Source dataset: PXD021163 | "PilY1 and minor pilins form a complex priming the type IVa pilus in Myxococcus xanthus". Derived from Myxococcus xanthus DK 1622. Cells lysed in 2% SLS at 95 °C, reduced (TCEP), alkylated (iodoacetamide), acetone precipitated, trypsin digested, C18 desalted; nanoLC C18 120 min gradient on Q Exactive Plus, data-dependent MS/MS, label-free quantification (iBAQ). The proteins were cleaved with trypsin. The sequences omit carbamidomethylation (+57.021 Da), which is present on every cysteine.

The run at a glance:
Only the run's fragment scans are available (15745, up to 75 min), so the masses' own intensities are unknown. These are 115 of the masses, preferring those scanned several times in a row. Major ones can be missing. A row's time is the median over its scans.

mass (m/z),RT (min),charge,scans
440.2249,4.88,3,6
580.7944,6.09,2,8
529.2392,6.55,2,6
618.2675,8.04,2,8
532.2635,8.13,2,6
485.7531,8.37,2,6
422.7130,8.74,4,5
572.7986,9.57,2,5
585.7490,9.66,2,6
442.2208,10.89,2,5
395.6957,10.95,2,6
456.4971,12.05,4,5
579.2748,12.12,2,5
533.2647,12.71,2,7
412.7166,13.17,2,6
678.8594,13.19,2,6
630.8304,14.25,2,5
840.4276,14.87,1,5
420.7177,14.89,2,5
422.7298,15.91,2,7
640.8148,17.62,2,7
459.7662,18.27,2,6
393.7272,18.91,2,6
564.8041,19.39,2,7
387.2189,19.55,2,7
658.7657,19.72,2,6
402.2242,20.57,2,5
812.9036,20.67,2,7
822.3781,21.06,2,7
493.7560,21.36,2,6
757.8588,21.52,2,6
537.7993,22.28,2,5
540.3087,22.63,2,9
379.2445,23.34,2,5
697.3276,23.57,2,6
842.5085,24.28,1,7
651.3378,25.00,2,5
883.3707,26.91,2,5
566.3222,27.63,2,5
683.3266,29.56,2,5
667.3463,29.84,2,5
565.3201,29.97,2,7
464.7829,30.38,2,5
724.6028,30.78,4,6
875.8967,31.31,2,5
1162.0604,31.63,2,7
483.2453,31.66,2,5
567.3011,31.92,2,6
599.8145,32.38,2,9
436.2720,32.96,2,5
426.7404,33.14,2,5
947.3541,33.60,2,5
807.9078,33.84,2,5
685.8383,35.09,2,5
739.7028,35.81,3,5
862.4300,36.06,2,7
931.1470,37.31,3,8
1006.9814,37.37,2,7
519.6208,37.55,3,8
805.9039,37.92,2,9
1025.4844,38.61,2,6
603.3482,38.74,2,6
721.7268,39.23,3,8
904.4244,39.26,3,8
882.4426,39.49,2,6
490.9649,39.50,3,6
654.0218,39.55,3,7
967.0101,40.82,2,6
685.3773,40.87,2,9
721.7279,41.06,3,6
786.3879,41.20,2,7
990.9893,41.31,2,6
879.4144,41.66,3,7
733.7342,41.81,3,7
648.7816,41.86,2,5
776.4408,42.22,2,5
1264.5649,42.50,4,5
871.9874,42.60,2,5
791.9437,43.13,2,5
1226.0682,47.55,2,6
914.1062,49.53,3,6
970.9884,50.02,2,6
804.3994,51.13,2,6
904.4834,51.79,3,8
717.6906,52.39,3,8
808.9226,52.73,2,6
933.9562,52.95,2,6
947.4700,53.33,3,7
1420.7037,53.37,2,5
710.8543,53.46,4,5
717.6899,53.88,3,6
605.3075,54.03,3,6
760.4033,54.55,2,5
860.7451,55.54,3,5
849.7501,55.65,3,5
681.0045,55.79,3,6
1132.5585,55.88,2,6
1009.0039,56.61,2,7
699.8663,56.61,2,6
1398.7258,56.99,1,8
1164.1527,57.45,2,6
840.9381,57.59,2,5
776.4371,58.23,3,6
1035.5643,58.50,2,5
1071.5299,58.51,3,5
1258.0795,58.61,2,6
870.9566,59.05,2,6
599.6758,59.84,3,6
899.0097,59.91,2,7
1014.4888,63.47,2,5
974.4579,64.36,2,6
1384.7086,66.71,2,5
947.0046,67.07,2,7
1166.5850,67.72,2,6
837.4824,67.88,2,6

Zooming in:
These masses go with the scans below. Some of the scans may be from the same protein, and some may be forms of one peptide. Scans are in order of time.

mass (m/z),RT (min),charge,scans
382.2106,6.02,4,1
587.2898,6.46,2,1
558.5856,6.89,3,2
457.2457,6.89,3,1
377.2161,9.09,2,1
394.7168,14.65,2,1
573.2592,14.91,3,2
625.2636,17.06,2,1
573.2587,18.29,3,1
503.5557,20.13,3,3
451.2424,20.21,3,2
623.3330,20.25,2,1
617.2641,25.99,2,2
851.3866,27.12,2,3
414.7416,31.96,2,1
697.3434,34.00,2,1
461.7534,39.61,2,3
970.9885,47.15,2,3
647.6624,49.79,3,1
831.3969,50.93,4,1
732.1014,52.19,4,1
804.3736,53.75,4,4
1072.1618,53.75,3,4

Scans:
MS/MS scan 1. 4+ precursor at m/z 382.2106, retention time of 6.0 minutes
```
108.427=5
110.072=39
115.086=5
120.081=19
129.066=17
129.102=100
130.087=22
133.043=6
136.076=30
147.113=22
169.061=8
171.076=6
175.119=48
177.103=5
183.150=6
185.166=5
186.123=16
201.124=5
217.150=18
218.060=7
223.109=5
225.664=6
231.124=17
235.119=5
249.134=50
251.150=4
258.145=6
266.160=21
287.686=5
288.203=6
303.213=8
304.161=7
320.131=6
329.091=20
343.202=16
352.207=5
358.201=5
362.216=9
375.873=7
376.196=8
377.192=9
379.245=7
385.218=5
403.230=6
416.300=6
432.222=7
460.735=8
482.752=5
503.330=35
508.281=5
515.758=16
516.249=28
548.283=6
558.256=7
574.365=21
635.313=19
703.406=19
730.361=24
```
Call: KHIVQGCEASLKR
Reliability: confident, 99%
Peak labels:
```
108.427=5 = ?
110.072=39 = imm H
115.086=5 = ?
120.081=19 = ?
129.066=17 = ?
129.102=100 = ?
130.087=22 = ?
133.043=6 = imm C(cam)
136.076=30 = ?
147.113=22 = ?
169.061=8 = ?
171.076=6 = ?
175.119=48 = y1+
177.103=5 = ?
183.150=6 = ?
185.166=5 = ?
186.123=16 = ?
201.124=5 = int SL
217.150=18 = ?
218.060=7 = int GC
223.109=5 = ?
225.664=6 = ?
231.124=17 = ?
235.119=5 = ?
249.134=50 = b2-NH3+
251.150=4 = int HI
258.145=6 = ?
266.160=21 = b2+
287.686=5 = y5++
288.203=6 = ?
303.213=8 = y2+
304.161=7 = ?
320.131=6 = ?
329.091=20 = ?
343.202=16 = y6-H2O++
352.207=5 = y6++
358.201=5 = ?
362.216=9 = b3-NH3+
375.873=7 = ?
376.196=8 = ?
377.192=9 = ?
379.245=7 = b3+
385.218=5 = ?
403.230=6 = ?
416.300=6 = y3+
432.222=7 = y7++
460.735=8 = y8++
482.752=5 = ?
503.330=35 = y4+
508.281=5 = ?
515.758=16 = y9-H2O++
516.249=28 = y9-NH3++
548.283=6 = ?
558.256=7 = ?
574.365=21 = y5+
635.313=19 = ?
703.406=19 = y6+
730.361=24 = ?
```

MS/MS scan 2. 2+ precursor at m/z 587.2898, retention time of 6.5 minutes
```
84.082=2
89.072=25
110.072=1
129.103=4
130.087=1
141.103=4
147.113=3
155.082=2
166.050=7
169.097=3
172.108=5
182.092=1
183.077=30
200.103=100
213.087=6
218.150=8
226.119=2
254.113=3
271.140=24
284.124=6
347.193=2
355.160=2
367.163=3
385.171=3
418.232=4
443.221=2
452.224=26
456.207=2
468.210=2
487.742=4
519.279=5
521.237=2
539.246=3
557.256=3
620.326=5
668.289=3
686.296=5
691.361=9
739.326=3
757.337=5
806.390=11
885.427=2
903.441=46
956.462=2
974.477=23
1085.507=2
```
Call: AQAPDATTAEAK
Reliability: confident, 99%
Peak labels:
```
84.082=2 = imm K-NH3
89.072=25 = ?
110.072=1 = ?
129.103=4 = y1-H2O+
130.087=1 = y1-NH3+
141.103=4 = int AP-CO
147.113=3 = y1+
155.082=2 = ?
166.050=7 = ?
169.097=3 = int AP
172.108=5 = a2+
182.092=1 = b2-H2O+
183.077=30 = b2-NH3+
200.103=100 = b2+
213.087=6 = int PD
218.150=8 = y2+
226.119=2 = ?
254.113=3 = b3-NH3+
271.140=24 = b3+
284.124=6 = int APD
347.193=2 = y3+
355.160=2 = int APDA
367.163=3 = ?
385.171=3 = int PDAT
418.232=4 = y4+
443.221=2 = y9-H2O++
452.224=26 = y9++
456.207=2 = ?
468.210=2 = ?
487.742=4 = y10++
519.279=5 = y5+
521.237=2 = ?
539.246=3 = ?
557.256=3 = int PDATTA
620.326=5 = y6+
668.289=3 = ?
686.296=5 = ?
691.361=9 = y7+
739.326=3 = b8-NH3+
757.337=5 = ?
806.390=11 = y8+
885.427=2 = y9-H2O+
903.441=46 = y9+
956.462=2 = y10-H2O+
974.477=23 = y10+
1085.507=2 = y11-NH3+
```

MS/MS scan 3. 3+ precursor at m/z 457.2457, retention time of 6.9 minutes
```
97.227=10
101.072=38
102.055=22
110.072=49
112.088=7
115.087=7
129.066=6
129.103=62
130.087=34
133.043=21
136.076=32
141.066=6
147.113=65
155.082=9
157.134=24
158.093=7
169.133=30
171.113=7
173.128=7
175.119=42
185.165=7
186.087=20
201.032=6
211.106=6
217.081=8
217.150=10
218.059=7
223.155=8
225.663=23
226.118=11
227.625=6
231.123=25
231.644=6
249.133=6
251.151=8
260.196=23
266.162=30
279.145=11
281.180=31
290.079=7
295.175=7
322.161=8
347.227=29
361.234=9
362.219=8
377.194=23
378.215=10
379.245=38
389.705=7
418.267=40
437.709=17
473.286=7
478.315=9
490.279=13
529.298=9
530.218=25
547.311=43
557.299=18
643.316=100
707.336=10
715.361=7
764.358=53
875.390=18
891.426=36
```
Compared with scan 1, this peptide measures about 156.10 Da lighter. The peaks in common include scan 1's b2+ and b3+. Shifted by that mass: scan 1's y2+ to 147.113 (y1+ here), y3+ to 260.196 (y2+ here), y4+ to 347.227 (y3+ here), y5+ to 418.267 (y4+ here), y6+ to 547.311 (y5+ here).
Call: KHIVQGCEASLK
Reliability: confident, 99%
Peak labels:
```
97.227=10 = ?
101.072=38 = imm Q
102.055=22 = imm E
110.072=49 = imm H
112.088=7 = ?
115.087=7 = ?
129.066=6 = ?
129.103=62 = y1-H2O+
130.087=34 = y1-NH3+
133.043=21 = imm C(cam)
136.076=32 = ?
141.066=6 = ?
147.113=65 = y1+
155.082=9 = ?
157.134=24 = ?
158.093=7 = ?
169.133=30 = ?
171.113=7 = ?
173.128=7 = ?
175.119=42 = ?
185.165=7 = ?
186.087=20 = ?
201.032=6 = ?
211.106=6 = ?
217.081=8 = ?
217.150=10 = ?
218.059=7 = ?
223.155=8 = ?
225.663=23 = ?
226.118=11 = ?
227.625=6 = ?
231.123=25 = ?
231.644=6 = ?
249.133=6 = b2-NH3+
251.151=8 = ?
260.196=23 = y2+
266.162=30 = b2+
279.145=11 = ?
281.180=31 = ?
290.079=7 = ?
295.175=7 = b5-NH3++
322.161=8 = ?
347.227=29 = y3+
361.234=9 = b3-H2O+
362.219=8 = b3-NH3+
377.194=23 = ?
378.215=10 = ?
379.245=38 = b3+
389.705=7 = ?
418.267=40 = y4+
437.709=17 = y8-H2O++
473.286=7 = ?
478.315=9 = b4+
490.279=13 = ?
529.298=9 = y5-H2O+
530.218=25 = ?
547.311=43 = y5+
557.299=18 = ?
643.316=100 = ?
707.336=10 = y6+
715.361=7 = ?
764.358=53 = y7+
875.390=18 = y8-NH3+
891.426=36 = ?
```

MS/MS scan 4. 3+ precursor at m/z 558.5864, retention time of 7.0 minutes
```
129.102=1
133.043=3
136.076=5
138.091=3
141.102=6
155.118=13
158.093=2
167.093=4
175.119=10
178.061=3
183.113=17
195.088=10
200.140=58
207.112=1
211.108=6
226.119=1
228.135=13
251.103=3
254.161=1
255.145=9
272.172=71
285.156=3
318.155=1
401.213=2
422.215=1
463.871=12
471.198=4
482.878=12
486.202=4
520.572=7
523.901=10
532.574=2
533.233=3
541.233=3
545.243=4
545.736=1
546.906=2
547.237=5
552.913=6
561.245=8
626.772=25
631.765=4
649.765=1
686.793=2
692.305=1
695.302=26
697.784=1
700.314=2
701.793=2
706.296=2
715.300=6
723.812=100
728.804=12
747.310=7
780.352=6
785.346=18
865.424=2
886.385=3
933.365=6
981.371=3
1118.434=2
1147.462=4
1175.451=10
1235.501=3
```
Call: NLGHYRGEGECEPR
Reliability: confident, 99%
Peak labels:
```
129.102=1 = ?
133.043=3 = imm C(cam)
136.076=5 = imm Y
138.091=3 = ?
141.102=6 = ?
155.118=13 = ?
158.093=2 = y1-NH3+
167.093=4 = int GH-CO
175.119=10 = y1+
178.061=3 = ?
183.113=17 = ?
195.088=10 = int GH
200.140=58 = a2+
207.112=1 = ?
211.108=6 = b2-NH3+
226.119=1 = ?
228.135=13 = b2+
251.103=3 = ?
254.161=1 = y2-H2O+
255.145=9 = y2-NH3+
272.172=71 = y2+
285.156=3 = b3+
318.155=1 = ?
401.213=2 = y3+
422.215=1 = b4+
463.871=12 = y11+++
471.198=4 = ?
482.878=12 = y12+++
486.202=4 = ?
520.572=7 = y13+++
523.901=10 = ?
532.574=2 = ?
533.233=3 = ?
541.233=3 = ?
545.243=4 = y9++
545.736=1 = ?
546.906=2 = ?
547.237=5 = ?
552.913=6 = precursor-NH3+++
561.245=8 = y4+
626.772=25 = y10++
631.765=4 = ?
649.765=1 = ?
686.793=2 = y11-NH3++
692.305=1 = ?
695.302=26 = y11++
697.784=1 = ?
700.314=2 = ?
701.793=2 = b12++
706.296=2 = ?
715.300=6 = y12-NH3++
723.812=100 = y12++
728.804=12 = ?
747.310=7 = y6+
780.352=6 = y13++
785.346=18 = ?
865.424=2 = ?
886.385=3 = ?
933.365=6 = y8+
981.371=3 = ?
1118.434=2 = ?
1147.462=4 = ?
1175.451=10 = ?
1235.501=3 = y10-NH3+
```

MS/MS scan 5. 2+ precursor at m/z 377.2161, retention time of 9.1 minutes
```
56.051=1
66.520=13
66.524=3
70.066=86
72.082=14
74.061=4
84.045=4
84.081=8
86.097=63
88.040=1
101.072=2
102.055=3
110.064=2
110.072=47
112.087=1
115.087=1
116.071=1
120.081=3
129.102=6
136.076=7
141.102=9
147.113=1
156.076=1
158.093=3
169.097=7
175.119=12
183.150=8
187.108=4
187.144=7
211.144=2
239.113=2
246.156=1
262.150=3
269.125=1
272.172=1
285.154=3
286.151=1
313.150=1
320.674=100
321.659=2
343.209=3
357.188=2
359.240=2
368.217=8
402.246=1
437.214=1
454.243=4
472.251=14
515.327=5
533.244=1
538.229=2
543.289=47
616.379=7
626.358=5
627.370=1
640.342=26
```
Call: APLEPAR
Reliability: probable, 95%
Peak labels:
```
56.051=1 = ?
66.520=13 = ?
66.524=3 = ?
70.066=86 = imm P
72.082=14 = ?
74.061=4 = ?
84.045=4 = imm E-H2O
84.081=8 = ?
86.097=63 = imm L/I
88.040=1 = ?
101.072=2 = ?
102.055=3 = imm E
110.064=2 = ?
110.072=47 = ?
112.087=1 = imm R-NH3
115.087=1 = ?
116.071=1 = ?
120.081=3 = ?
129.102=6 = ?
136.076=7 = ?
141.102=9 = a2+
147.113=1 = ?
156.076=1 = ?
158.093=3 = y1-NH3+
169.097=7 = b2+
175.119=12 = y1+
183.150=8 = ?
187.108=4 = ?
187.144=7 = ?
211.144=2 = ?
239.113=2 = ?
246.156=1 = y2+
262.150=3 = ?
269.125=1 = ?
272.172=1 = ?
285.154=3 = ?
286.151=1 = ?
313.150=1 = ?
320.674=100 = ?
321.659=2 = ?
343.209=3 = y3+
357.188=2 = ?
359.240=2 = ?
368.217=8 = ?
402.246=1 = ?
437.214=1 = ?
454.243=4 = y4-H2O+
472.251=14 = y4+
515.327=5 = ?
533.244=1 = ?
538.229=2 = ?
543.289=47 = ?
616.379=7 = ?
626.358=5 = ?
627.370=1 = ?
640.342=26 = ?
```

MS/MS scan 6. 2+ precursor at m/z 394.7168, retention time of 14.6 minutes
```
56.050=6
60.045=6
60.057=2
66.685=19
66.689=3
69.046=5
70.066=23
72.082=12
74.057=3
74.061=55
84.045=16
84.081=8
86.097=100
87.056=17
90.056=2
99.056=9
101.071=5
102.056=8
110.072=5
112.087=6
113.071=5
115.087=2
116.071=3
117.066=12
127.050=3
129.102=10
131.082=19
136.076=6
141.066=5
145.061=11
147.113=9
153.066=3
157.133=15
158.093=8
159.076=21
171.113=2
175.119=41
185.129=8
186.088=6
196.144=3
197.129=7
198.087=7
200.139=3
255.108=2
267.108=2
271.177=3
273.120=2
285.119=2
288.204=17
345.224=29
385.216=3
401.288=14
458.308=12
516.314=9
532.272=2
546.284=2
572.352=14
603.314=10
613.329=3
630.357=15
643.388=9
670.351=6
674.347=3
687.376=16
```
Call: TGNDILR
Reliability: confident, 99%
Peak labels:
```
56.050=6 = ?
60.045=6 = ?
60.057=2 = ?
66.685=19 = ?
66.689=3 = ?
69.046=5 = ?
70.066=23 = ?
72.082=12 = ?
74.057=3 = ?
74.061=55 = a1+
84.045=16 = ?
84.081=8 = ?
86.097=100 = imm L/I
87.056=17 = imm N
90.056=2 = ?
99.056=9 = ?
101.071=5 = ?
102.056=8 = ?
110.072=5 = ?
112.087=6 = imm R-NH3
113.071=5 = ?
115.087=2 = ?
116.071=3 = ?
117.066=12 = ?
127.050=3 = ?
129.102=10 = ?
131.082=19 = a2+
136.076=6 = ?
141.066=5 = b2-H2O+
145.061=11 = ?
147.113=9 = ?
153.066=3 = ?
157.133=15 = ?
158.093=8 = y1-NH3+
159.076=21 = b2+
171.113=2 = ?
175.119=41 = y1+
185.129=8 = ?
186.088=6 = ?
196.144=3 = ?
197.129=7 = ?
198.087=7 = ?
200.139=3 = ?
255.108=2 = b3-H2O+
267.108=2 = ?
271.177=3 = y2-NH3+
273.120=2 = b3+
285.119=2 = ?
288.204=17 = y2+
345.224=29 = ?
385.216=3 = ?
401.288=14 = y3+
458.308=12 = ?
516.314=9 = y4+
532.272=2 = ?
546.284=2 = ?
572.352=14 = ?
603.314=10 = ?
613.329=3 = y5-NH3+
630.357=15 = y5+
643.388=9 = ?
670.351=6 = y6-NH3+
674.347=3 = ?
687.376=16 = y6+
```

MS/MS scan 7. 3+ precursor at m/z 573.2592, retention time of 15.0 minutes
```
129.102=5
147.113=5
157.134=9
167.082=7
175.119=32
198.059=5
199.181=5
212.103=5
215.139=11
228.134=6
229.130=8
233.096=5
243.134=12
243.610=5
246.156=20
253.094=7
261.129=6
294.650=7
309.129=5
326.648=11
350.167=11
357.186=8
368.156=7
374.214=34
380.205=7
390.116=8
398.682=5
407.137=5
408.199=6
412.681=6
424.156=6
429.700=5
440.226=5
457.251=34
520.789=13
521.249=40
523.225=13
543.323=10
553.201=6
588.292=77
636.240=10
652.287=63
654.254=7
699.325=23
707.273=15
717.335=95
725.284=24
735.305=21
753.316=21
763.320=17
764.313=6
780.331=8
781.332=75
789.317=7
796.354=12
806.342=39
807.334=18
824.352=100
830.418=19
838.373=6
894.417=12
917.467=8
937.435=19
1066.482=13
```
Call: VGNHDETAIEMM[Oxidation]QAR
Reliability: confident, 98%
Peak labels:
```
129.102=5 = a2+
147.113=5 = ?
157.134=9 = ?
167.082=7 = ?
175.119=32 = y1+
198.059=5 = ?
199.181=5 = ?
212.103=5 = ?
215.139=11 = int IE-CO
228.134=6 = ?
229.130=8 = y2-NH3+
233.096=5 = ?
243.134=12 = int IE
243.610=5 = ?
246.156=20 = y2+
253.094=7 = int HD
261.129=6 = y4++
294.650=7 = y5-CH4SO++
309.129=5 = int GNH
326.648=11 = y5++
350.167=11 = ?
357.186=8 = y3-NH3+
368.156=7 = b7-H2O++
374.214=34 = y3+
380.205=7 = a4+
390.116=8 = ?
398.682=5 = ?
407.137=5 = ?
408.199=6 = b4+
412.681=6 = b8++
424.156=6 = int GNHD
429.700=5 = ?
440.226=5 = ?
457.251=34 = y4-CH4SO+
520.789=13 = ?
521.249=40 = y4+
523.225=13 = b5+
543.323=10 = ?
553.201=6 = ?
588.292=77 = y5-CH4SO+
636.240=10 = ?
652.287=63 = y5+
654.254=7 = ?
699.325=23 = ?
707.273=15 = ?
717.335=95 = y6-CH4SO+
725.284=24 = ?
735.305=21 = b7-H2O+
753.316=21 = b7+
763.320=17 = y6-H2O+
764.313=6 = y6-NH3+
780.331=8 = ?
781.332=75 = y6+
789.317=7 = ?
796.354=12 = a8+
806.342=39 = b8-H2O+
807.334=18 = b8-NH3+
824.352=100 = b8+
830.418=19 = y7-CH4SO+
838.373=6 = ?
894.417=12 = y7+
917.467=8 = ?
937.435=19 = b9+
1066.482=13 = b10+
```

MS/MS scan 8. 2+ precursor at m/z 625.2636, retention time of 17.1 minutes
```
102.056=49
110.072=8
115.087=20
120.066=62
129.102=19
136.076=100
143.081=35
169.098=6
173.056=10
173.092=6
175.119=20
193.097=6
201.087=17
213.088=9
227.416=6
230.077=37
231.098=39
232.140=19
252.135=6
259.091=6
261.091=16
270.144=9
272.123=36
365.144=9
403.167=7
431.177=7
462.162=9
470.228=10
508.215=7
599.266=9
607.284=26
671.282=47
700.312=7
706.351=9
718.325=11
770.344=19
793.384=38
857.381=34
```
Call: DGGYSVYM[Oxidation]EGR
Reliability: confident, 99%
Peak labels:
```
102.056=49 = imm E
110.072=8 = ?
115.087=20 = ?
120.066=62 = ?
129.102=19 = ?
136.076=100 = imm Y
143.081=35 = ?
169.098=6 = ?
173.056=10 = b2+
173.092=6 = ?
175.119=20 = y1+
193.097=6 = ?
201.087=17 = ?
213.088=9 = ?
227.416=6 = ?
230.077=37 = b3+
231.098=39 = ?
232.140=19 = y2+
252.135=6 = ?
259.091=6 = ?
261.091=16 = ?
270.144=9 = ?
272.123=36 = ?
365.144=9 = int GGYS
403.167=7 = ?
431.177=7 = ?
462.162=9 = b5-H2O+
470.228=10 = ?
508.215=7 = y4+
599.266=9 = ?
607.284=26 = y5-CH4SO+
671.282=47 = y5+
700.312=7 = ?
706.351=9 = y6-CH4SO+
718.325=11 = ?
770.344=19 = y6+
793.384=38 = y7-CH4SO+
857.381=34 = y7+
```

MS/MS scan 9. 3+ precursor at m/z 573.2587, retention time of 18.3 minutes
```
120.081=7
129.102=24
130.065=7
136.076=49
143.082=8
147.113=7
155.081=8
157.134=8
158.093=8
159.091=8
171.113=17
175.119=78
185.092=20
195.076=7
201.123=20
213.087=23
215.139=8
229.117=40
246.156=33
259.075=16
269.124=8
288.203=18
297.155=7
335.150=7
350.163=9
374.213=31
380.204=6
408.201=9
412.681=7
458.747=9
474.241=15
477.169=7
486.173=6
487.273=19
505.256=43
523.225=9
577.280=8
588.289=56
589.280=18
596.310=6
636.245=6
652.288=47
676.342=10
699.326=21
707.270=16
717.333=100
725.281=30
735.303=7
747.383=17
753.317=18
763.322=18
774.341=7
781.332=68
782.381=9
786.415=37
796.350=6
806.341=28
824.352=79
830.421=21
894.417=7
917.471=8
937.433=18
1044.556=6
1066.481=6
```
The same precursor as scan 7, but 3 min later. A modification may sit on another residue here, which would move the fragments between the two sites. Recurring here: that scan's b9+, b10+, y1+, y2+, y3+, y5+, y6+ and y7+.
Call: VGNHDETAIEM[Oxidation]MQAR
Reliability: probable, 95%
Peak labels:
```
120.081=7 = ?
129.102=24 = a2+
130.065=7 = ?
136.076=49 = ?
143.082=8 = ?
147.113=7 = ?
155.081=8 = ?
157.134=8 = ?
158.093=8 = y1-NH3+
159.091=8 = ?
171.113=17 = ?
175.119=78 = y1+
185.092=20 = ?
195.076=7 = ?
201.123=20 = ?
213.087=23 = ?
215.139=8 = ?
229.117=40 = ?
246.156=33 = y2+
259.075=16 = ?
269.124=8 = ?
288.203=18 = ?
297.155=7 = ?
335.150=7 = ?
350.163=9 = ?
374.213=31 = y3+
380.204=6 = a4+
408.201=9 = b4+
412.681=7 = b8++
458.747=9 = ?
474.241=15 = ?
477.169=7 = ?
486.173=6 = ?
487.273=19 = ?
505.256=43 = y4+
523.225=9 = b5+
577.280=8 = ?
588.289=56 = y5-CH4SO+
589.280=18 = ?
596.310=6 = ?
636.245=6 = ?
652.288=47 = y5+
676.342=10 = ?
699.326=21 = ?
707.270=16 = ?
717.333=100 = y6-CH4SO+
725.281=30 = ?
735.303=7 = b7-H2O+
747.383=17 = ?
753.317=18 = b7+
763.322=18 = y6-H2O+
774.341=7 = ?
781.332=68 = y6+
782.381=9 = ?
786.415=37 = ?
796.350=6 = ?
806.341=28 = b8-H2O+
824.352=79 = b8+
830.421=21 = y7-CH4SO+
894.417=7 = y7+
917.471=8 = ?
937.433=18 = b9+
1044.556=6 = ?
1066.481=6 = b10+
```

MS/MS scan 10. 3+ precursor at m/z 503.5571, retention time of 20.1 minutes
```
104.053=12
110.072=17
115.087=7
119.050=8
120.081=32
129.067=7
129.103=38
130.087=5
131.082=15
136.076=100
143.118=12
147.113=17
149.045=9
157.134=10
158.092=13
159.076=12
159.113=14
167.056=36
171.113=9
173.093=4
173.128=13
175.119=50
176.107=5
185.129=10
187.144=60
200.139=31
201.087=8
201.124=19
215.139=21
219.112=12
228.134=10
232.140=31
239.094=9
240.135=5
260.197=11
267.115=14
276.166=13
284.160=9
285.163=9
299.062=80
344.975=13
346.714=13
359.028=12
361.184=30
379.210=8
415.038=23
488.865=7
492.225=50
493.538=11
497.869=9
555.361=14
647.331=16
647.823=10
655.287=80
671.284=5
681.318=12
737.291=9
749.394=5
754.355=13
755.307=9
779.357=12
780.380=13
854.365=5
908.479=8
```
Call: M[Oxidation]KDGGYSVYMEGR
Reliability: confident, 99%
Peak labels:
```
104.053=12 = imm M
110.072=17 = ?
115.087=7 = ?
119.050=8 = ?
120.081=32 = ?
129.067=7 = ?
129.103=38 = ?
130.087=5 = ?
131.082=15 = ?
136.076=100 = imm Y
143.118=12 = ?
147.113=17 = ?
149.045=9 = ?
157.134=10 = ?
158.092=13 = y1-NH3+
159.076=12 = ?
159.113=14 = ?
167.056=36 = ?
171.113=9 = ?
173.093=4 = ?
173.128=13 = ?
175.119=50 = y1+
176.107=5 = ?
185.129=10 = ?
187.144=60 = ?
200.139=31 = ?
201.087=8 = ?
201.124=19 = ?
215.139=21 = ?
219.112=12 = ?
228.134=10 = ?
232.140=31 = y2+
239.094=9 = ?
240.135=5 = ?
260.197=11 = ?
267.115=14 = ?
276.166=13 = ?
284.160=9 = ?
285.163=9 = ?
299.062=80 = ?
344.975=13 = ?
346.714=13 = ?
359.028=12 = ?
361.184=30 = y3+
379.210=8 = ?
415.038=23 = ?
488.865=7 = ?
492.225=50 = y4+
493.538=11 = ?
497.869=9 = ?
555.361=14 = ?
647.331=16 = ?
647.823=10 = ?
655.287=80 = y5+
671.284=5 = ?
681.318=12 = y12++
737.291=9 = b7-H2O+
749.394=5 = ?
754.355=13 = y6+
755.307=9 = b7+
779.357=12 = ?
780.380=13 = ?
854.365=5 = b8+
908.479=8 = ?
```

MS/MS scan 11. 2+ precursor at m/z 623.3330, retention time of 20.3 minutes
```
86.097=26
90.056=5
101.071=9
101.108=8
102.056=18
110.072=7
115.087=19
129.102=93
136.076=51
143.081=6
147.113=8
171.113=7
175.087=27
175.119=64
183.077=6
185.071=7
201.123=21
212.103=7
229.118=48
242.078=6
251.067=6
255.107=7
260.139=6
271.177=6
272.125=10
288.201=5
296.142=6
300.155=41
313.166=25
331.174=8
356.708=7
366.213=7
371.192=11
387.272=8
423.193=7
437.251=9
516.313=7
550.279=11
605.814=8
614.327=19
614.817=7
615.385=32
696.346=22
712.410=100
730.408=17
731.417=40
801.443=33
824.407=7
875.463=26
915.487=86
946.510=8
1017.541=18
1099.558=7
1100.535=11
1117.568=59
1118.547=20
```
Call: VEAAYPAAQAVR
Reliability: probable, 90%
Peak labels:
```
86.097=26 = ?
90.056=5 = ?
101.071=9 = imm Q
101.108=8 = ?
102.056=18 = imm E
110.072=7 = ?
115.087=19 = ?
129.102=93 = ?
136.076=51 = imm Y
143.081=6 = ?
147.113=8 = ?
171.113=7 = ?
175.087=27 = ?
175.119=64 = y1+
183.077=6 = ?
185.071=7 = ?
201.123=21 = a2+
212.103=7 = ?
229.118=48 = b2+
242.078=6 = ?
251.067=6 = ?
255.107=7 = ?
260.139=6 = ?
271.177=6 = ?
272.125=10 = int EAA
288.201=5 = ?
296.142=6 = ?
300.155=41 = b3+
313.166=25 = ?
331.174=8 = ?
356.708=7 = y7++
366.213=7 = ?
371.192=11 = b4+
387.272=8 = ?
423.193=7 = ?
437.251=9 = ?
516.313=7 = ?
550.279=11 = ?
605.814=8 = ?
614.327=19 = precursor-H2O++
614.817=7 = precursor-NH3++
615.385=32 = ?
696.346=22 = ?
712.410=100 = y7+
730.408=17 = ?
731.417=40 = ?
801.443=33 = ?
824.407=7 = ?
875.463=26 = ?
915.487=86 = ?
946.510=8 = y9+
1017.541=18 = y10+
1099.558=7 = ?
1100.535=11 = ?
1117.568=59 = ?
1118.547=20 = ?
```

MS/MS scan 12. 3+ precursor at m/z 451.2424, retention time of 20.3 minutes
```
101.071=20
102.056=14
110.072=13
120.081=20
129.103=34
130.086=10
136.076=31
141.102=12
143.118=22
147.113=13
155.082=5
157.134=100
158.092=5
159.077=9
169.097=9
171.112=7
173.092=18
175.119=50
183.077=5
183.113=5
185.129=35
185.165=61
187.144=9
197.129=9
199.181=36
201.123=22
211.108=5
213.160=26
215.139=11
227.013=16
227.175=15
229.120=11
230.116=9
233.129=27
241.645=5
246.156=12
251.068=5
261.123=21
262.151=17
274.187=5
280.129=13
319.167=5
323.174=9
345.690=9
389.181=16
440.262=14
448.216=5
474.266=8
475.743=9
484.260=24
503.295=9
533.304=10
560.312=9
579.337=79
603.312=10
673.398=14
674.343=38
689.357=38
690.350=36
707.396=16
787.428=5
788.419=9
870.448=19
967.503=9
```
Call: ALEAPYQPHAVR
Reliability: confident, 99%
Peak labels:
```
101.071=20 = imm Q
102.056=14 = imm E
110.072=13 = imm H
120.081=20 = ?
129.103=34 = ?
130.086=10 = ?
136.076=31 = imm Y
141.102=12 = ?
143.118=22 = ?
147.113=13 = ?
155.082=5 = ?
157.134=100 = a2+
158.092=5 = y1-NH3+
159.077=9 = ?
169.097=9 = ?
171.112=7 = ?
173.092=18 = ?
175.119=50 = y1+
183.077=5 = ?
183.113=5 = ?
185.129=35 = b2+
185.165=61 = ?
187.144=9 = ?
197.129=9 = ?
199.181=36 = ?
201.123=22 = ?
211.108=5 = ?
213.160=26 = ?
215.139=11 = ?
227.013=16 = ?
227.175=15 = ?
229.120=11 = ?
230.116=9 = ?
233.129=27 = y4-NH3++
241.645=5 = y4++
246.156=12 = ?
251.068=5 = ?
261.123=21 = ?
262.151=17 = ?
274.187=5 = y2+
280.129=13 = ?
319.167=5 = ?
323.174=9 = ?
345.690=9 = y6-NH3++
389.181=16 = int PYQ
440.262=14 = ?
448.216=5 = ?
474.266=8 = ?
475.743=9 = y8-NH3++
484.260=24 = y8++
503.295=9 = ?
533.304=10 = ?
560.312=9 = ?
579.337=79 = y5+
603.312=10 = ?
673.398=14 = ?
674.343=38 = ?
689.357=38 = ?
690.350=36 = ?
707.396=16 = y6+
787.428=5 = ?
788.419=9 = ?
870.448=19 = ?
967.503=9 = y8+
```

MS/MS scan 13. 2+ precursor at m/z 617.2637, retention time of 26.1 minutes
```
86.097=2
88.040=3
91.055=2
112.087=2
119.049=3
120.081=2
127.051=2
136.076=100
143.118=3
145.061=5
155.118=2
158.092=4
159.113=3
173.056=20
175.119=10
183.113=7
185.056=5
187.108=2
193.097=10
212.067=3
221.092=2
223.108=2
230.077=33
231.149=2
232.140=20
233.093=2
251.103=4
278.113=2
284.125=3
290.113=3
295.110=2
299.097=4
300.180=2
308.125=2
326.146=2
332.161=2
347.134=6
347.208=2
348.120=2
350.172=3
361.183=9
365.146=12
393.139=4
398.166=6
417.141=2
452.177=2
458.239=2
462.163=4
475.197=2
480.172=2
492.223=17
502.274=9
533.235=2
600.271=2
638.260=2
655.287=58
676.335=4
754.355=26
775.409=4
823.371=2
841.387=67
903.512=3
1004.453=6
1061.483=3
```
Against scan 8, the neutral mass is about 16.00 Da lighter. The peaks in common include scan 8's b2+, b3+, y1+ and y2+. Moved by the same mass: that scan's y4+ to 492.223, y5+ to 655.287, y6+ to 754.355, y7+ to 841.387.
Call: DGGYSVYMEGR
Reliability: confident, 99%
Peak labels:
```
86.097=2 = ?
88.040=3 = a1+
91.055=2 = ?
112.087=2 = imm R-NH3
119.049=3 = ?
120.081=2 = ?
127.051=2 = ?
136.076=100 = imm Y
143.118=3 = ?
145.061=5 = a2+
155.118=2 = ?
158.092=4 = y1-NH3+
159.113=3 = int SV-CO
173.056=20 = b2+
175.119=10 = y1+
183.113=7 = ?
185.056=5 = ?
187.108=2 = int SV
193.097=10 = int GY-CO
212.067=3 = b3-H2O+
221.092=2 = int GY
223.108=2 = int YS-CO
230.077=33 = b3+
231.149=2 = ?
232.140=20 = y2+
233.093=2 = int YS-H2O
251.103=4 = int YS
278.113=2 = int GGY
284.125=3 = ?
290.113=3 = int GYS-H2O
295.110=2 = int YM
299.097=4 = ?
300.180=2 = ?
308.125=2 = int GYS
326.146=2 = ?
332.161=2 = int YSV-H2O
347.134=6 = ?
347.208=2 = ?
348.120=2 = ?
350.172=3 = int YSV
361.183=9 = y3+
365.146=12 = a4+
393.139=4 = b4+
398.166=6 = ?
417.141=2 = ?
452.177=2 = a5+
458.239=2 = ?
462.163=4 = b5-H2O+
475.197=2 = y4-NH3+
480.172=2 = b5+
492.223=17 = y4+
502.274=9 = ?
533.235=2 = ?
600.271=2 = ?
638.260=2 = y5-NH3+
655.287=58 = y5+
676.335=4 = ?
754.355=26 = y6+
775.409=4 = ?
823.371=2 = y7-H2O+
841.387=67 = y7+
903.512=3 = ?
1004.453=6 = y8+
1061.483=3 = ?
```

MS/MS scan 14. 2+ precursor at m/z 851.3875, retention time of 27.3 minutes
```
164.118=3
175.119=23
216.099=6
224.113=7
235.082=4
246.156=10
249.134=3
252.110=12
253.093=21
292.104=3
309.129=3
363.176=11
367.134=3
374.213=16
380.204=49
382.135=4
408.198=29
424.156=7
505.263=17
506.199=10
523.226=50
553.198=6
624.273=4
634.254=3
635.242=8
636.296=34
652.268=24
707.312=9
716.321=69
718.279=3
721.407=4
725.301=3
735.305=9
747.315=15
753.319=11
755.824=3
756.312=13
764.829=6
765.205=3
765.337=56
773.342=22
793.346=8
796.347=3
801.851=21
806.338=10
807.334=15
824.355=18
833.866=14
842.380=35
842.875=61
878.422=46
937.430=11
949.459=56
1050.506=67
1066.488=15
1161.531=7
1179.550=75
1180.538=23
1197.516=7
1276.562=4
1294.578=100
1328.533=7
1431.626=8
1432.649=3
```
Against scan 9, this peptide measures about 15.99 Da lighter. The peaks in common include that scan's b5+, b7+, b8+, b9+, b10+, y1+, y2+ and y3+. Shifted by that mass: scan 9's y5+ to 636.296, y6+ to 765.337, y7+ to 878.422.
Call: VGNHDETAIEMMQAR
Reliability: confident, 99%
Peak labels:
```
164.118=3 = ?
175.119=23 = y1+
216.099=6 = ?
224.113=7 = int NH-CO
235.082=4 = ?
246.156=10 = y2+
249.134=3 = ?
252.110=12 = int NH
253.093=21 = int HD
292.104=3 = ?
309.129=3 = int GNH
363.176=11 = ?
367.134=3 = int NHD
374.213=16 = y3+
380.204=49 = a4+
382.135=4 = int HDE
408.198=29 = b4+
424.156=7 = int GNHD
505.263=17 = ?
506.199=10 = b5-NH3+
523.226=50 = b5+
553.198=6 = ?
624.273=4 = a6+
634.254=3 = b6-H2O+
635.242=8 = b6-NH3+
636.296=34 = y5+
652.268=24 = b6+
707.312=9 = y12-H2O++
716.321=69 = y12++
718.279=3 = ?
721.407=4 = ?
725.301=3 = ?
735.305=9 = b7-H2O+
747.315=15 = ?
753.319=11 = b7+
755.824=3 = b14-NH3++
756.312=13 = ?
764.829=6 = y13-NH3++
765.205=3 = ?
765.337=56 = y6+
773.342=22 = y13++
793.346=8 = y14-NH3++
796.347=3 = ?
801.851=21 = y14++
806.338=10 = b8-H2O+
807.334=15 = b8-NH3+
824.355=18 = b8+
833.866=14 = ?
842.380=35 = precursor-H2O++
842.875=61 = precursor-NH3++
878.422=46 = y7+
937.430=11 = b9+
949.459=56 = y8+
1050.506=67 = y9+
1066.488=15 = b10+
1161.531=7 = y10-H2O+
1179.550=75 = y10+
1180.538=23 = ?
1197.516=7 = b11+
1276.562=4 = y11-H2O+
1294.578=100 = y11+
1328.533=7 = ?
1431.626=8 = y12+
1432.649=3 = ?
```

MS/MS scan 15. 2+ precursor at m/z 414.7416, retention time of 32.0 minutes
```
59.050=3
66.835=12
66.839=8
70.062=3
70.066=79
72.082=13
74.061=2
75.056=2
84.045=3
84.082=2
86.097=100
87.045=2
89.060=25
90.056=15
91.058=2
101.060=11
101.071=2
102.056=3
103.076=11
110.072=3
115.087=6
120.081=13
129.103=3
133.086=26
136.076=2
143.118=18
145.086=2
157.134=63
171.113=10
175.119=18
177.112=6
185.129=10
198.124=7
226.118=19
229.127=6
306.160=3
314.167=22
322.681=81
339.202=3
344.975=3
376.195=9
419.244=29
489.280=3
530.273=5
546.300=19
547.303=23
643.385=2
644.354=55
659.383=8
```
Call: ALPQLMR
Reliability: confident, 98%
Peak labels:
```
59.050=3 = ?
66.835=12 = ?
66.839=8 = ?
70.062=3 = ?
70.066=79 = imm P
72.082=13 = ?
74.061=2 = ?
75.056=2 = ?
84.045=3 = imm Q-NH3
84.082=2 = ?
86.097=100 = imm L/I
87.045=2 = ?
89.060=25 = ?
90.056=15 = ?
91.058=2 = ?
101.060=11 = ?
101.071=2 = imm Q
102.056=3 = ?
103.076=11 = ?
110.072=3 = ?
115.087=6 = ?
120.081=13 = ?
129.103=3 = ?
133.086=26 = ?
136.076=2 = ?
143.118=18 = ?
145.086=2 = ?
157.134=63 = a2+
171.113=10 = ?
175.119=18 = y1+
177.112=6 = ?
185.129=10 = b2+
198.124=7 = int PQ-CO
226.118=19 = int PQ
229.127=6 = ?
306.160=3 = y2+
314.167=22 = y5-NH3++
322.681=81 = y5++
339.202=3 = int LPQ
344.975=3 = ?
376.195=9 = ?
419.244=29 = y3+
489.280=3 = ?
530.273=5 = y4-NH3+
546.300=19 = ?
547.303=23 = y4+
643.385=2 = ?
644.354=55 = y5+
659.383=8 = ?
```

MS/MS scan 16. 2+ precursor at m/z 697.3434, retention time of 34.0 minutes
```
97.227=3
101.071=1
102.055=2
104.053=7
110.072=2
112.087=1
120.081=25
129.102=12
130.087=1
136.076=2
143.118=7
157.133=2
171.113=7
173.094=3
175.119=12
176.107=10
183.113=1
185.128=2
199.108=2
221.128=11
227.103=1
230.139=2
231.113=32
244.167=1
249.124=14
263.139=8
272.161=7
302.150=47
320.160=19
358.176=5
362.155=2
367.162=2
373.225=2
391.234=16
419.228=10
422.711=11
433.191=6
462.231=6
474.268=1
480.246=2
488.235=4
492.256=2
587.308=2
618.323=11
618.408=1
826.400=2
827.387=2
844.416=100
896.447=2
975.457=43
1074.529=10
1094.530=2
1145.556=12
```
Call: FTAVMPEGVTGER
Reliability: confident, 99%
Peak labels:
```
97.227=3 = ?
101.071=1 = ?
102.055=2 = imm E
104.053=7 = imm M
110.072=2 = ?
112.087=1 = imm R-NH3
120.081=25 = imm F
129.102=12 = ?
130.087=1 = ?
136.076=2 = ?
143.118=7 = int AV-CO
157.133=2 = ?
171.113=7 = int AV
173.094=3 = int TA
175.119=12 = y1+
176.107=10 = ?
183.113=1 = ?
185.128=2 = ?
199.108=2 = int PE-CO
221.128=11 = a2+
227.103=1 = int PE
230.139=2 = ?
231.113=32 = b2-H2O+
244.167=1 = ?
249.124=14 = b2+
263.139=8 = ?
272.161=7 = int TAV
302.150=47 = b3-H2O+
320.160=19 = b3+
358.176=5 = ?
362.155=2 = ?
367.162=2 = ?
373.225=2 = ?
391.234=16 = a4+
419.228=10 = b4+
422.711=11 = y8++
433.191=6 = ?
462.231=6 = y4+
474.268=1 = ?
480.246=2 = ?
488.235=4 = y9++
492.256=2 = ?
587.308=2 = ?
618.323=11 = y6+
618.408=1 = ?
826.400=2 = y8-H2O+
827.387=2 = y8-NH3+
844.416=100 = y8+
896.447=2 = ?
975.457=43 = y9+
1074.529=10 = y10+
1094.530=2 = ?
1145.556=12 = y11+
```

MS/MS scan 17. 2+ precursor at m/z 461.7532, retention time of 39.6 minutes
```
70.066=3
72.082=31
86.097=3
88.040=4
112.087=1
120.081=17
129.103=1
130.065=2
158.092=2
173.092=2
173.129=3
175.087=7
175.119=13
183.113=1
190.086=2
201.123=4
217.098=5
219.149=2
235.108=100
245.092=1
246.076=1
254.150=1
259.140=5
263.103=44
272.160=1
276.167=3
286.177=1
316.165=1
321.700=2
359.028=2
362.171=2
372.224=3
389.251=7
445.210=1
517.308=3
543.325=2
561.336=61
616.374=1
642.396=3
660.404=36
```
Call: DFVTALTR
Reliability: confident, 99%
Peak labels:
```
70.066=3 = ?
72.082=31 = imm V
86.097=3 = imm L/I
88.040=4 = a1+
112.087=1 = imm R-NH3
120.081=17 = imm F
129.103=1 = ?
130.065=2 = ?
158.092=2 = y1-NH3+
173.092=2 = int TA
173.129=3 = int VT-CO
175.087=7 = ?
175.119=13 = y1+
183.113=1 = int VT-H2O
190.086=2 = ?
201.123=4 = int VT
217.098=5 = ?
219.149=2 = ?
235.108=100 = a2+
245.092=1 = b2-H2O+
246.076=1 = ?
254.150=1 = int VTA-H2O
259.140=5 = y2-NH3+
263.103=44 = b2+
272.160=1 = int VTA
276.167=3 = y2+
286.177=1 = int TAL
316.165=1 = ?
321.700=2 = y6-H2O++
359.028=2 = ?
362.171=2 = b3+
372.224=3 = y3-NH3+
389.251=7 = y3+
445.210=1 = b4-H2O+
517.308=3 = ?
543.325=2 = y5-H2O+
561.336=61 = y5+
616.374=1 = ?
642.396=3 = y6-H2O+
660.404=36 = y6+
```

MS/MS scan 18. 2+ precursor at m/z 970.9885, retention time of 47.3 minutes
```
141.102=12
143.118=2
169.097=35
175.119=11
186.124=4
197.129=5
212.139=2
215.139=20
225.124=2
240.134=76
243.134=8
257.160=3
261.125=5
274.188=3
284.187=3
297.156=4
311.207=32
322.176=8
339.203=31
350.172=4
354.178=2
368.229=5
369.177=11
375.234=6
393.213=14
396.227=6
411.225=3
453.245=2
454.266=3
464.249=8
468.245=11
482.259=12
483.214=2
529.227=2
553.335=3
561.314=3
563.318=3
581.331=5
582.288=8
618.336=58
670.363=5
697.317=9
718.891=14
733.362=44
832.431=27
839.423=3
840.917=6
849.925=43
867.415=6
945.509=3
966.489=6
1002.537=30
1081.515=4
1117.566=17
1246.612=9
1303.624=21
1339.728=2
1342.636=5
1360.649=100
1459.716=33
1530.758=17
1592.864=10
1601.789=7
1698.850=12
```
Call: EIPAAVGGEDGIVDGWTVR
Reliability: confident, 99%
Peak labels:
```
141.102=12 = int PA-CO
143.118=2 = ?
169.097=35 = int PA
175.119=11 = y1+
186.124=4 = ?
197.129=5 = ?
212.139=2 = ?
215.139=20 = a2+
225.124=2 = b2-H2O+
240.134=76 = int PAA
243.134=8 = b2+
257.160=3 = y2-NH3+
261.125=5 = ?
274.188=3 = y2+
284.187=3 = ?
297.156=4 = ?
311.207=32 = ?
322.176=8 = b3-H2O+
339.203=31 = int PAAV
350.172=4 = ?
354.178=2 = ?
368.229=5 = ?
369.177=11 = ?
375.234=6 = y3+
393.213=14 = b4-H2O+
396.227=6 = int PAAVG
411.225=3 = b4+
453.245=2 = int PAAVGG
454.266=3 = a5+
464.249=8 = b5-H2O+
468.245=11 = ?
482.259=12 = b5+
483.214=2 = ?
529.227=2 = ?
553.335=3 = a6+
561.314=3 = y4+
563.318=3 = b6-H2O+
581.331=5 = b6+
582.288=8 = ?
618.336=58 = y5+
670.363=5 = ?
697.317=9 = ?
718.891=14 = ?
733.362=44 = y6+
832.431=27 = y7+
839.423=3 = ?
840.917=6 = y17-H2O++
849.925=43 = y17++
867.415=6 = ?
945.509=3 = y8+
966.489=6 = ?
1002.537=30 = y9+
1081.515=4 = ?
1117.566=17 = y10+
1246.612=9 = y11+
1303.624=21 = y12+
1339.728=2 = ?
1342.636=5 = y13-H2O+
1360.649=100 = y13+
1459.716=33 = y14+
1530.758=17 = y15+
1592.864=10 = ?
1601.789=7 = y16+
1698.850=12 = y17+
```

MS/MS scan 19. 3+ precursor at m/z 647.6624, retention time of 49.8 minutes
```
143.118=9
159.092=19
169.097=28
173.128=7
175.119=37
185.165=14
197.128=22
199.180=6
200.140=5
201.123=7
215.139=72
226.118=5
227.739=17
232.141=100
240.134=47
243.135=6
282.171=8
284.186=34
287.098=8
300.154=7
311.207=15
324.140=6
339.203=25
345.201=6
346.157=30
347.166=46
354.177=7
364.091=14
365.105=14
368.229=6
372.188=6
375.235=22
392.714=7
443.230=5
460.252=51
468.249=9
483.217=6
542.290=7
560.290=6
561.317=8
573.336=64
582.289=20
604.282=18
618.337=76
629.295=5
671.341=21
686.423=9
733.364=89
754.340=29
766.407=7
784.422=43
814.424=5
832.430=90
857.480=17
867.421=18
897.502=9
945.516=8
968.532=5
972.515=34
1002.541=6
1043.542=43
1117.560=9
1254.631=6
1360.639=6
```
The same neutral mass as scan 18, at another charge, but 2 min later. Shared peaks include that scan's y4+, y5+, y6+, y7+, y8+, y9+, y10+ and y13+.
Call: EIPAAVGGEDGIVDGWTVR
Reliability: confident, 99%
Peak labels:
```
143.118=9 = ?
159.092=19 = imm W
169.097=28 = ?
173.128=7 = ?
175.119=37 = y1+
185.165=14 = ?
197.128=22 = ?
199.180=6 = ?
200.140=5 = ?
201.123=7 = ?
215.139=72 = a2+
226.118=5 = ?
227.739=17 = ?
232.141=100 = ?
240.134=47 = int PAA
243.135=6 = b2+
282.171=8 = ?
284.186=34 = ?
287.098=8 = ?
300.154=7 = ?
311.207=15 = ?
324.140=6 = ?
339.203=25 = int PAAV
345.201=6 = ?
346.157=30 = ?
347.166=46 = ?
354.177=7 = ?
364.091=14 = ?
365.105=14 = ?
368.229=6 = ?
372.188=6 = ?
375.235=22 = y3+
392.714=7 = ?
443.230=5 = ?
460.252=51 = ?
468.249=9 = ?
483.217=6 = ?
542.290=7 = ?
560.290=6 = ?
561.317=8 = y4+
573.336=64 = ?
582.289=20 = ?
604.282=18 = ?
618.337=76 = y5+
629.295=5 = ?
671.341=21 = ?
686.423=9 = ?
733.364=89 = y6+
754.340=29 = ?
766.407=7 = ?
784.422=43 = ?
814.424=5 = y7-H2O+
832.430=90 = y7+
857.480=17 = ?
867.421=18 = ?
897.502=9 = ?
945.516=8 = y8+
968.532=5 = ?
972.515=34 = ?
1002.541=6 = y9+
1043.542=43 = ?
1117.560=9 = y10+
1254.631=6 = ?
1360.639=6 = y13+
```

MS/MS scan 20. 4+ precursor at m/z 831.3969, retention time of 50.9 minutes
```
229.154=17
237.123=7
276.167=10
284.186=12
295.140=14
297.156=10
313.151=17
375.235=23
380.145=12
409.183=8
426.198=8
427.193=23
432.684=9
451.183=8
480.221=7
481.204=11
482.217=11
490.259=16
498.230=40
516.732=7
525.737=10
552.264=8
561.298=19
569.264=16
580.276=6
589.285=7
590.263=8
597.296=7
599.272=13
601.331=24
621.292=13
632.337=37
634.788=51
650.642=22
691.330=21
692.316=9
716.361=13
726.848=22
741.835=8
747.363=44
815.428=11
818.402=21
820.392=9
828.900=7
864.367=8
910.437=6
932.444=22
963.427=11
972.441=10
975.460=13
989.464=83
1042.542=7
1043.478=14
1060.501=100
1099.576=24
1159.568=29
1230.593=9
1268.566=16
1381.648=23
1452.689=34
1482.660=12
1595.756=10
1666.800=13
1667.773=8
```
Call: DVPAQEWDHVSFAIAPNTNAVAGNADAADVTR
Reliability: probable, 90%
Peak labels:
```
229.154=17 = ?
237.123=7 = y4-NH3++
276.167=10 = y2+
284.186=12 = ?
295.140=14 = int PNT-H2O
297.156=10 = int PAQ
313.151=17 = int PNT
375.235=23 = y3+
380.145=12 = ?
409.183=8 = ?
426.198=8 = int PAQE
427.193=23 = int PNTN
432.684=9 = ?
451.183=8 = ?
480.221=7 = ?
481.204=11 = ?
482.217=11 = ?
490.259=16 = y4+
498.230=40 = int PNTNA
516.732=7 = ?
525.737=10 = ?
552.264=8 = ?
561.298=19 = y5+
569.264=16 = ?
580.276=6 = ?
589.285=7 = ?
590.263=8 = ?
597.296=7 = int PNTNAV
599.272=13 = ?
601.331=24 = ?
621.292=13 = ?
632.337=37 = y6+
634.788=51 = ?
650.642=22 = ?
691.330=21 = ?
692.316=9 = ?
716.361=13 = ?
726.848=22 = ?
741.835=8 = b13++
747.363=44 = y7+
815.428=11 = ?
818.402=21 = y8+
820.392=9 = y17-NH3++
828.900=7 = y17++
864.367=8 = ?
910.437=6 = ?
932.444=22 = y9+
963.427=11 = ?
972.441=10 = y10-NH3+
975.460=13 = ?
989.464=83 = y10+
1042.542=7 = ?
1043.478=14 = y11-NH3+
1060.501=100 = y11+
1099.576=24 = ?
1159.568=29 = y12+
1230.593=9 = ?
1268.566=16 = ?
1381.648=23 = b27++
1452.689=34 = ?
1482.660=12 = b13+
1595.756=10 = b14+
1666.800=13 = b15+
1667.773=8 = ?
```

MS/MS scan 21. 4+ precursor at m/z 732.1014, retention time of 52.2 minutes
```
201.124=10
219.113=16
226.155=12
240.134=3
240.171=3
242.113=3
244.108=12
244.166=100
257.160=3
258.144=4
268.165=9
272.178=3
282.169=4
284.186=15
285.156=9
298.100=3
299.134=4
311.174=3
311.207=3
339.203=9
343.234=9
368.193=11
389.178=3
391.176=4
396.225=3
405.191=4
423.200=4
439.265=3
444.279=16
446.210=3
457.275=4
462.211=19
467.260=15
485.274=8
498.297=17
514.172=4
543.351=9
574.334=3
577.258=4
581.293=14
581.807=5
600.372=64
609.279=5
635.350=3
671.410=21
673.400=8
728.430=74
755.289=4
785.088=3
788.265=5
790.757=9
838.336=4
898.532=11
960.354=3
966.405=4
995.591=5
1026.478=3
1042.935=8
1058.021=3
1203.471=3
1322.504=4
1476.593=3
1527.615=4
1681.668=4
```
Call: FAWGFTTNTVYEHCESPGLGAGVTVPK
Reliability: confident, 99%
Peak labels:
```
201.124=10 = int TV
219.113=16 = b2+
226.155=12 = y2-H2O+
240.134=3 = int GVT-H2O
240.171=3 = ?
242.113=3 = int SPG
244.108=12 = int WG
244.166=100 = y2+
257.160=3 = ?
258.144=4 = int GVT
268.165=9 = int PGL
272.178=3 = y5++
282.169=4 = ?
284.186=15 = ?
285.156=9 = int GAGV
298.100=3 = int HC
299.134=4 = ?
311.174=3 = ?
311.207=3 = ?
339.203=9 = ?
343.234=9 = y3+
368.193=11 = ?
389.178=3 = ?
391.176=4 = int WGF
396.225=3 = int PGLGA
405.191=4 = b3+
423.200=4 = ?
439.265=3 = ?
444.279=16 = y4+
446.210=3 = ?
457.275=4 = ?
462.211=19 = b4+
467.260=15 = ?
485.274=8 = ?
498.297=17 = y11++
514.172=4 = int HCES
543.351=9 = y5+
574.334=3 = ?
577.258=4 = ?
581.293=14 = ?
581.807=5 = ?
600.372=64 = y6+
609.279=5 = b5+
635.350=3 = ?
671.410=21 = y7+
673.400=8 = ?
728.430=74 = y8+
755.289=4 = ?
785.088=3 = ?
788.265=5 = ?
790.757=9 = ?
838.336=4 = ?
898.532=11 = y10+
960.354=3 = ?
966.405=4 = ?
995.591=5 = y11+
1026.478=3 = b9+
1042.935=8 = b18++
1058.021=3 = y20++
1203.471=3 = ?
1322.504=4 = ?
1476.593=3 = ?
1527.615=4 = ?
1681.668=4 = ?
```

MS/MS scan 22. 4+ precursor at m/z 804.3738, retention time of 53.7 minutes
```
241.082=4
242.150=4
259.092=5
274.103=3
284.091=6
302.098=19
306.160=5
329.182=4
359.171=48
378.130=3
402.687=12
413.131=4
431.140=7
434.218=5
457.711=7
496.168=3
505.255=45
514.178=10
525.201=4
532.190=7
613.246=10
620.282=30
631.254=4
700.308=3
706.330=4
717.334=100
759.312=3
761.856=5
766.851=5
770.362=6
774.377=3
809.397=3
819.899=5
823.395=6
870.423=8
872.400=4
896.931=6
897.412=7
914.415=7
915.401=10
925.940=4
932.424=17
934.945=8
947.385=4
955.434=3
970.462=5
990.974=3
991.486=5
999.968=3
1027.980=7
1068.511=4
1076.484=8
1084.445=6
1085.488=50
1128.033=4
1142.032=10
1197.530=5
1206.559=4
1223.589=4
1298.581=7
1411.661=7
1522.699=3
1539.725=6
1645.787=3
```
Call: DGEETVQLTIHGDHLFFDDLQSPDAQMR
Reliability: confident, 99%
Peak labels:
```
241.082=4 = int EE-H2O
242.150=4 = int QL
259.092=5 = int EE
274.103=3 = a3+
284.091=6 = b3-H2O+
302.098=19 = b3+
306.160=5 = y2+
329.182=4 = int TVQ
359.171=48 = y6++
378.130=3 = int FDD
402.687=12 = y7++
413.131=4 = b4-H2O+
431.140=7 = b4+
434.218=5 = y3+
457.711=7 = y8-H2O++
496.168=3 = ?
505.255=45 = y4+
514.178=10 = b5-H2O+
525.201=4 = int FFDD
532.190=7 = b5+
613.246=10 = b6-H2O+
620.282=30 = y5+
631.254=4 = b6+
700.308=3 = y6-NH3+
706.330=4 = ?
717.334=100 = y6+
759.312=3 = b7+
761.856=5 = ?
766.851=5 = b14++
770.362=6 = ?
774.377=3 = ?
809.397=3 = ?
819.899=5 = ?
823.395=6 = b15++
870.423=8 = ?
872.400=4 = b8+
896.931=6 = b16++
897.412=7 = ?
914.415=7 = y8-H2O+
915.401=10 = y8-NH3+
925.940=4 = ?
932.424=17 = y8+
934.945=8 = ?
947.385=4 = ?
955.434=3 = b9-H2O+
970.462=5 = b17++
990.974=3 = ?
991.486=5 = ?
999.968=3 = ?
1027.980=7 = b18++
1068.511=4 = b10-H2O+
1076.484=8 = b19-H2O++
1084.445=6 = ?
1085.488=50 = b19++
1128.033=4 = ?
1142.032=10 = b20++
1197.530=5 = ?
1206.559=4 = b11-NH3+
1223.589=4 = b11+
1298.581=7 = ?
1411.661=7 = ?
1522.699=3 = ?
1539.725=6 = ?
1645.787=3 = b15+
```

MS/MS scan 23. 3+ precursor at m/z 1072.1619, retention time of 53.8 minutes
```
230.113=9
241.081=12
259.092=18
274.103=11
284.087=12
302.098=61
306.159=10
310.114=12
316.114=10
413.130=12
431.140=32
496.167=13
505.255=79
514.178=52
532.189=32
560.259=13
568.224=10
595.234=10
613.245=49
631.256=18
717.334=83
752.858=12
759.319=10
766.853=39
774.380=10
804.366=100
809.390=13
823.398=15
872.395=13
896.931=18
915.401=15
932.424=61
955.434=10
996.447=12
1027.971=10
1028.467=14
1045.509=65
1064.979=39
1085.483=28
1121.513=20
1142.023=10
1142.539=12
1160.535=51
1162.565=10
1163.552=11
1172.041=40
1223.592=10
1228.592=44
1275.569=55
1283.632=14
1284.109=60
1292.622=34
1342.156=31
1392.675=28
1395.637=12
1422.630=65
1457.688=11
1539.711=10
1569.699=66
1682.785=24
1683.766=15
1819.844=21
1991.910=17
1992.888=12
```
Same neutral mass as scan 22, in a different charge state and at about the same time. Recurring here: scan 22's b16++, b18++, b19++, b20++, y2+, y4+, y6+ and y8+.
Call: DGEETVQLTIHGDHLFFDDLQSPDAQMR
Reliability: confident, 99%
Peak labels:
```
230.113=9 = ?
241.081=12 = int EE-H2O
259.092=18 = int EE
274.103=11 = a3+
284.087=12 = b3-H2O+
302.098=61 = b3+
306.159=10 = y2+
310.114=12 = int HGD
316.114=10 = int GEE
413.130=12 = b4-H2O+
431.140=32 = b4+
496.167=13 = ?
505.255=79 = y4+
514.178=52 = b5-H2O+
532.189=32 = b5+
560.259=13 = ?
568.224=10 = ?
595.234=10 = ?
613.245=49 = b6-H2O+
631.256=18 = b6+
717.334=83 = y6+
752.858=12 = ?
759.319=10 = b7+
766.853=39 = b14++
774.380=10 = ?
804.366=100 = y7+
809.390=13 = ?
823.398=15 = b15++
872.395=13 = b8+
896.931=18 = b16++
915.401=15 = y8-NH3+
932.424=61 = y8+
955.434=10 = b9-H2O+
996.447=12 = y17++
1027.971=10 = b18++
1028.467=14 = b18++ M+1
1045.509=65 = y9+
1064.979=39 = y18++
1085.483=28 = b19++
1121.513=20 = y19++
1142.023=10 = b20++
1142.539=12 = ?
1160.535=51 = y10+
1162.565=10 = ?
1163.552=11 = ?
1172.041=40 = y20++
1223.592=10 = b11+
1228.592=44 = y21++
1275.569=55 = y11+
1283.632=14 = ?
1284.109=60 = y22-NH3++
1292.622=34 = y22++
1342.156=31 = y23++
1392.675=28 = y24++
1395.637=12 = b13+
1422.630=65 = y12+
1457.688=11 = ?
1539.711=10 = ?
1569.699=66 = y13+
1682.785=24 = y14+
1683.766=15 = ?
1819.844=21 = y15+
1991.910=17 = ?
1992.888=12 = ?
```

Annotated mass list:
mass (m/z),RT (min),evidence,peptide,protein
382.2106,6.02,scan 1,KHIVQGCEASLKR,"Oxidoreductase, aldo/keto reductase family (Q1D590)"
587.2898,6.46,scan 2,AQAPDATTAEAK,Lipoprotein (Q1CW90)
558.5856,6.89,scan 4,NLGHYRGEGECEPR,Lipoprotein (Q1CVX7)
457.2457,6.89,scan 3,KHIVQGCEASLK,"Oxidoreductase, aldo/keto reductase family (Q1D590)"
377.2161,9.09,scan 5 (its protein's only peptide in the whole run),APLEPAR,Aminoglycoside phosphotransferase domain-containing protein (A0AAE6G7U3) (rests on one peptide)
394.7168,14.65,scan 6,TGNDILR,Lipoprotein (Q1CW90)
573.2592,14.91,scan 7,VGNHDETAIEMM[Oxidation]QAR,Lipoprotein (Q1CVX7)
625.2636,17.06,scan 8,DGGYSVYM[Oxidation]EGR,Lipoprotein (Q1CVX7)
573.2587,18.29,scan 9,VGNHDETAIEM[Oxidation]MQAR,Lipoprotein (Q1CVX7)
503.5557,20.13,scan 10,M[Oxidation]KDGGYSVYMEGR,Lipoprotein (Q1CVX7)
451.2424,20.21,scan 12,ALEAPYQPHAVR,"Oxidoreductase, aldo/keto reductase family (Q1D590)"
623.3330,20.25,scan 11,VEAAYPAAQAVR,Hydrolase (Q1D144)
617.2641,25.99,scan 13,DGGYSVYMEGR,Lipoprotein (Q1CVX7)
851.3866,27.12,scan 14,VGNHDETAIEMMQAR,Lipoprotein (Q1CVX7)
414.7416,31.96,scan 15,ALPQLMR,Lipoprotein (Q1CW90)
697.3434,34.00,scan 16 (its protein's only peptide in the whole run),FTAVMPEGVTGER,Cysteine synthase (Q1DDM0) (rests on one peptide)
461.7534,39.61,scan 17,DFVTALTR,Lipoprotein (Q1CVX7)
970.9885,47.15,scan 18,EIPAAVGGEDGIVDGWTVR,Lipoprotein (Q1CVX7)
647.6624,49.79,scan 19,EIPAAVGGEDGIVDGWTVR,Lipoprotein (Q1CVX7)
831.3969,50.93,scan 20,DVPAQEWDHVSFAIAPNTNAVAGNADAADVTR,Lipoprotein (Q1CVX7)
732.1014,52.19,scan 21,FAWGFTTNTVYEHCESPGLGAGVTVPK,Lipoprotein (Q1CVX7)
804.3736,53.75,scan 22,DGEETVQLTIHGDHLFFDDLQSPDAQMR,Lipoprotein (Q1CVX7)
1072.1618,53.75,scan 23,DGEETVQLTIHGDHLFFDDLQSPDAQMR,Lipoprotein (Q1CVX7)

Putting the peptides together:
- Scans 1, 3 and 12: 3 peptides of Oxidoreductase, aldo/keto reductase family (MXAN_4003, Q1D590). These scans cover residues 103-115 and 313-324 of its 326 residues.
- Scans 2, 6 and 15: 3 peptides of Lipoprotein (MXAN_7220, Q1CW90). These scans cover residues 24-35, 64-70 and 360-366 of its 468 residues.
- Scans 4, 7, 8, 9, 10, 13, 14, 17, 18, 19, 20, 21, 22 and 23: 9 peptides of Lipoprotein (MXAN_7333, Q1CVX7). These scans cover residues 43-61, 74-88, 105-149, 159-213 and 263-284 of its 286 residues.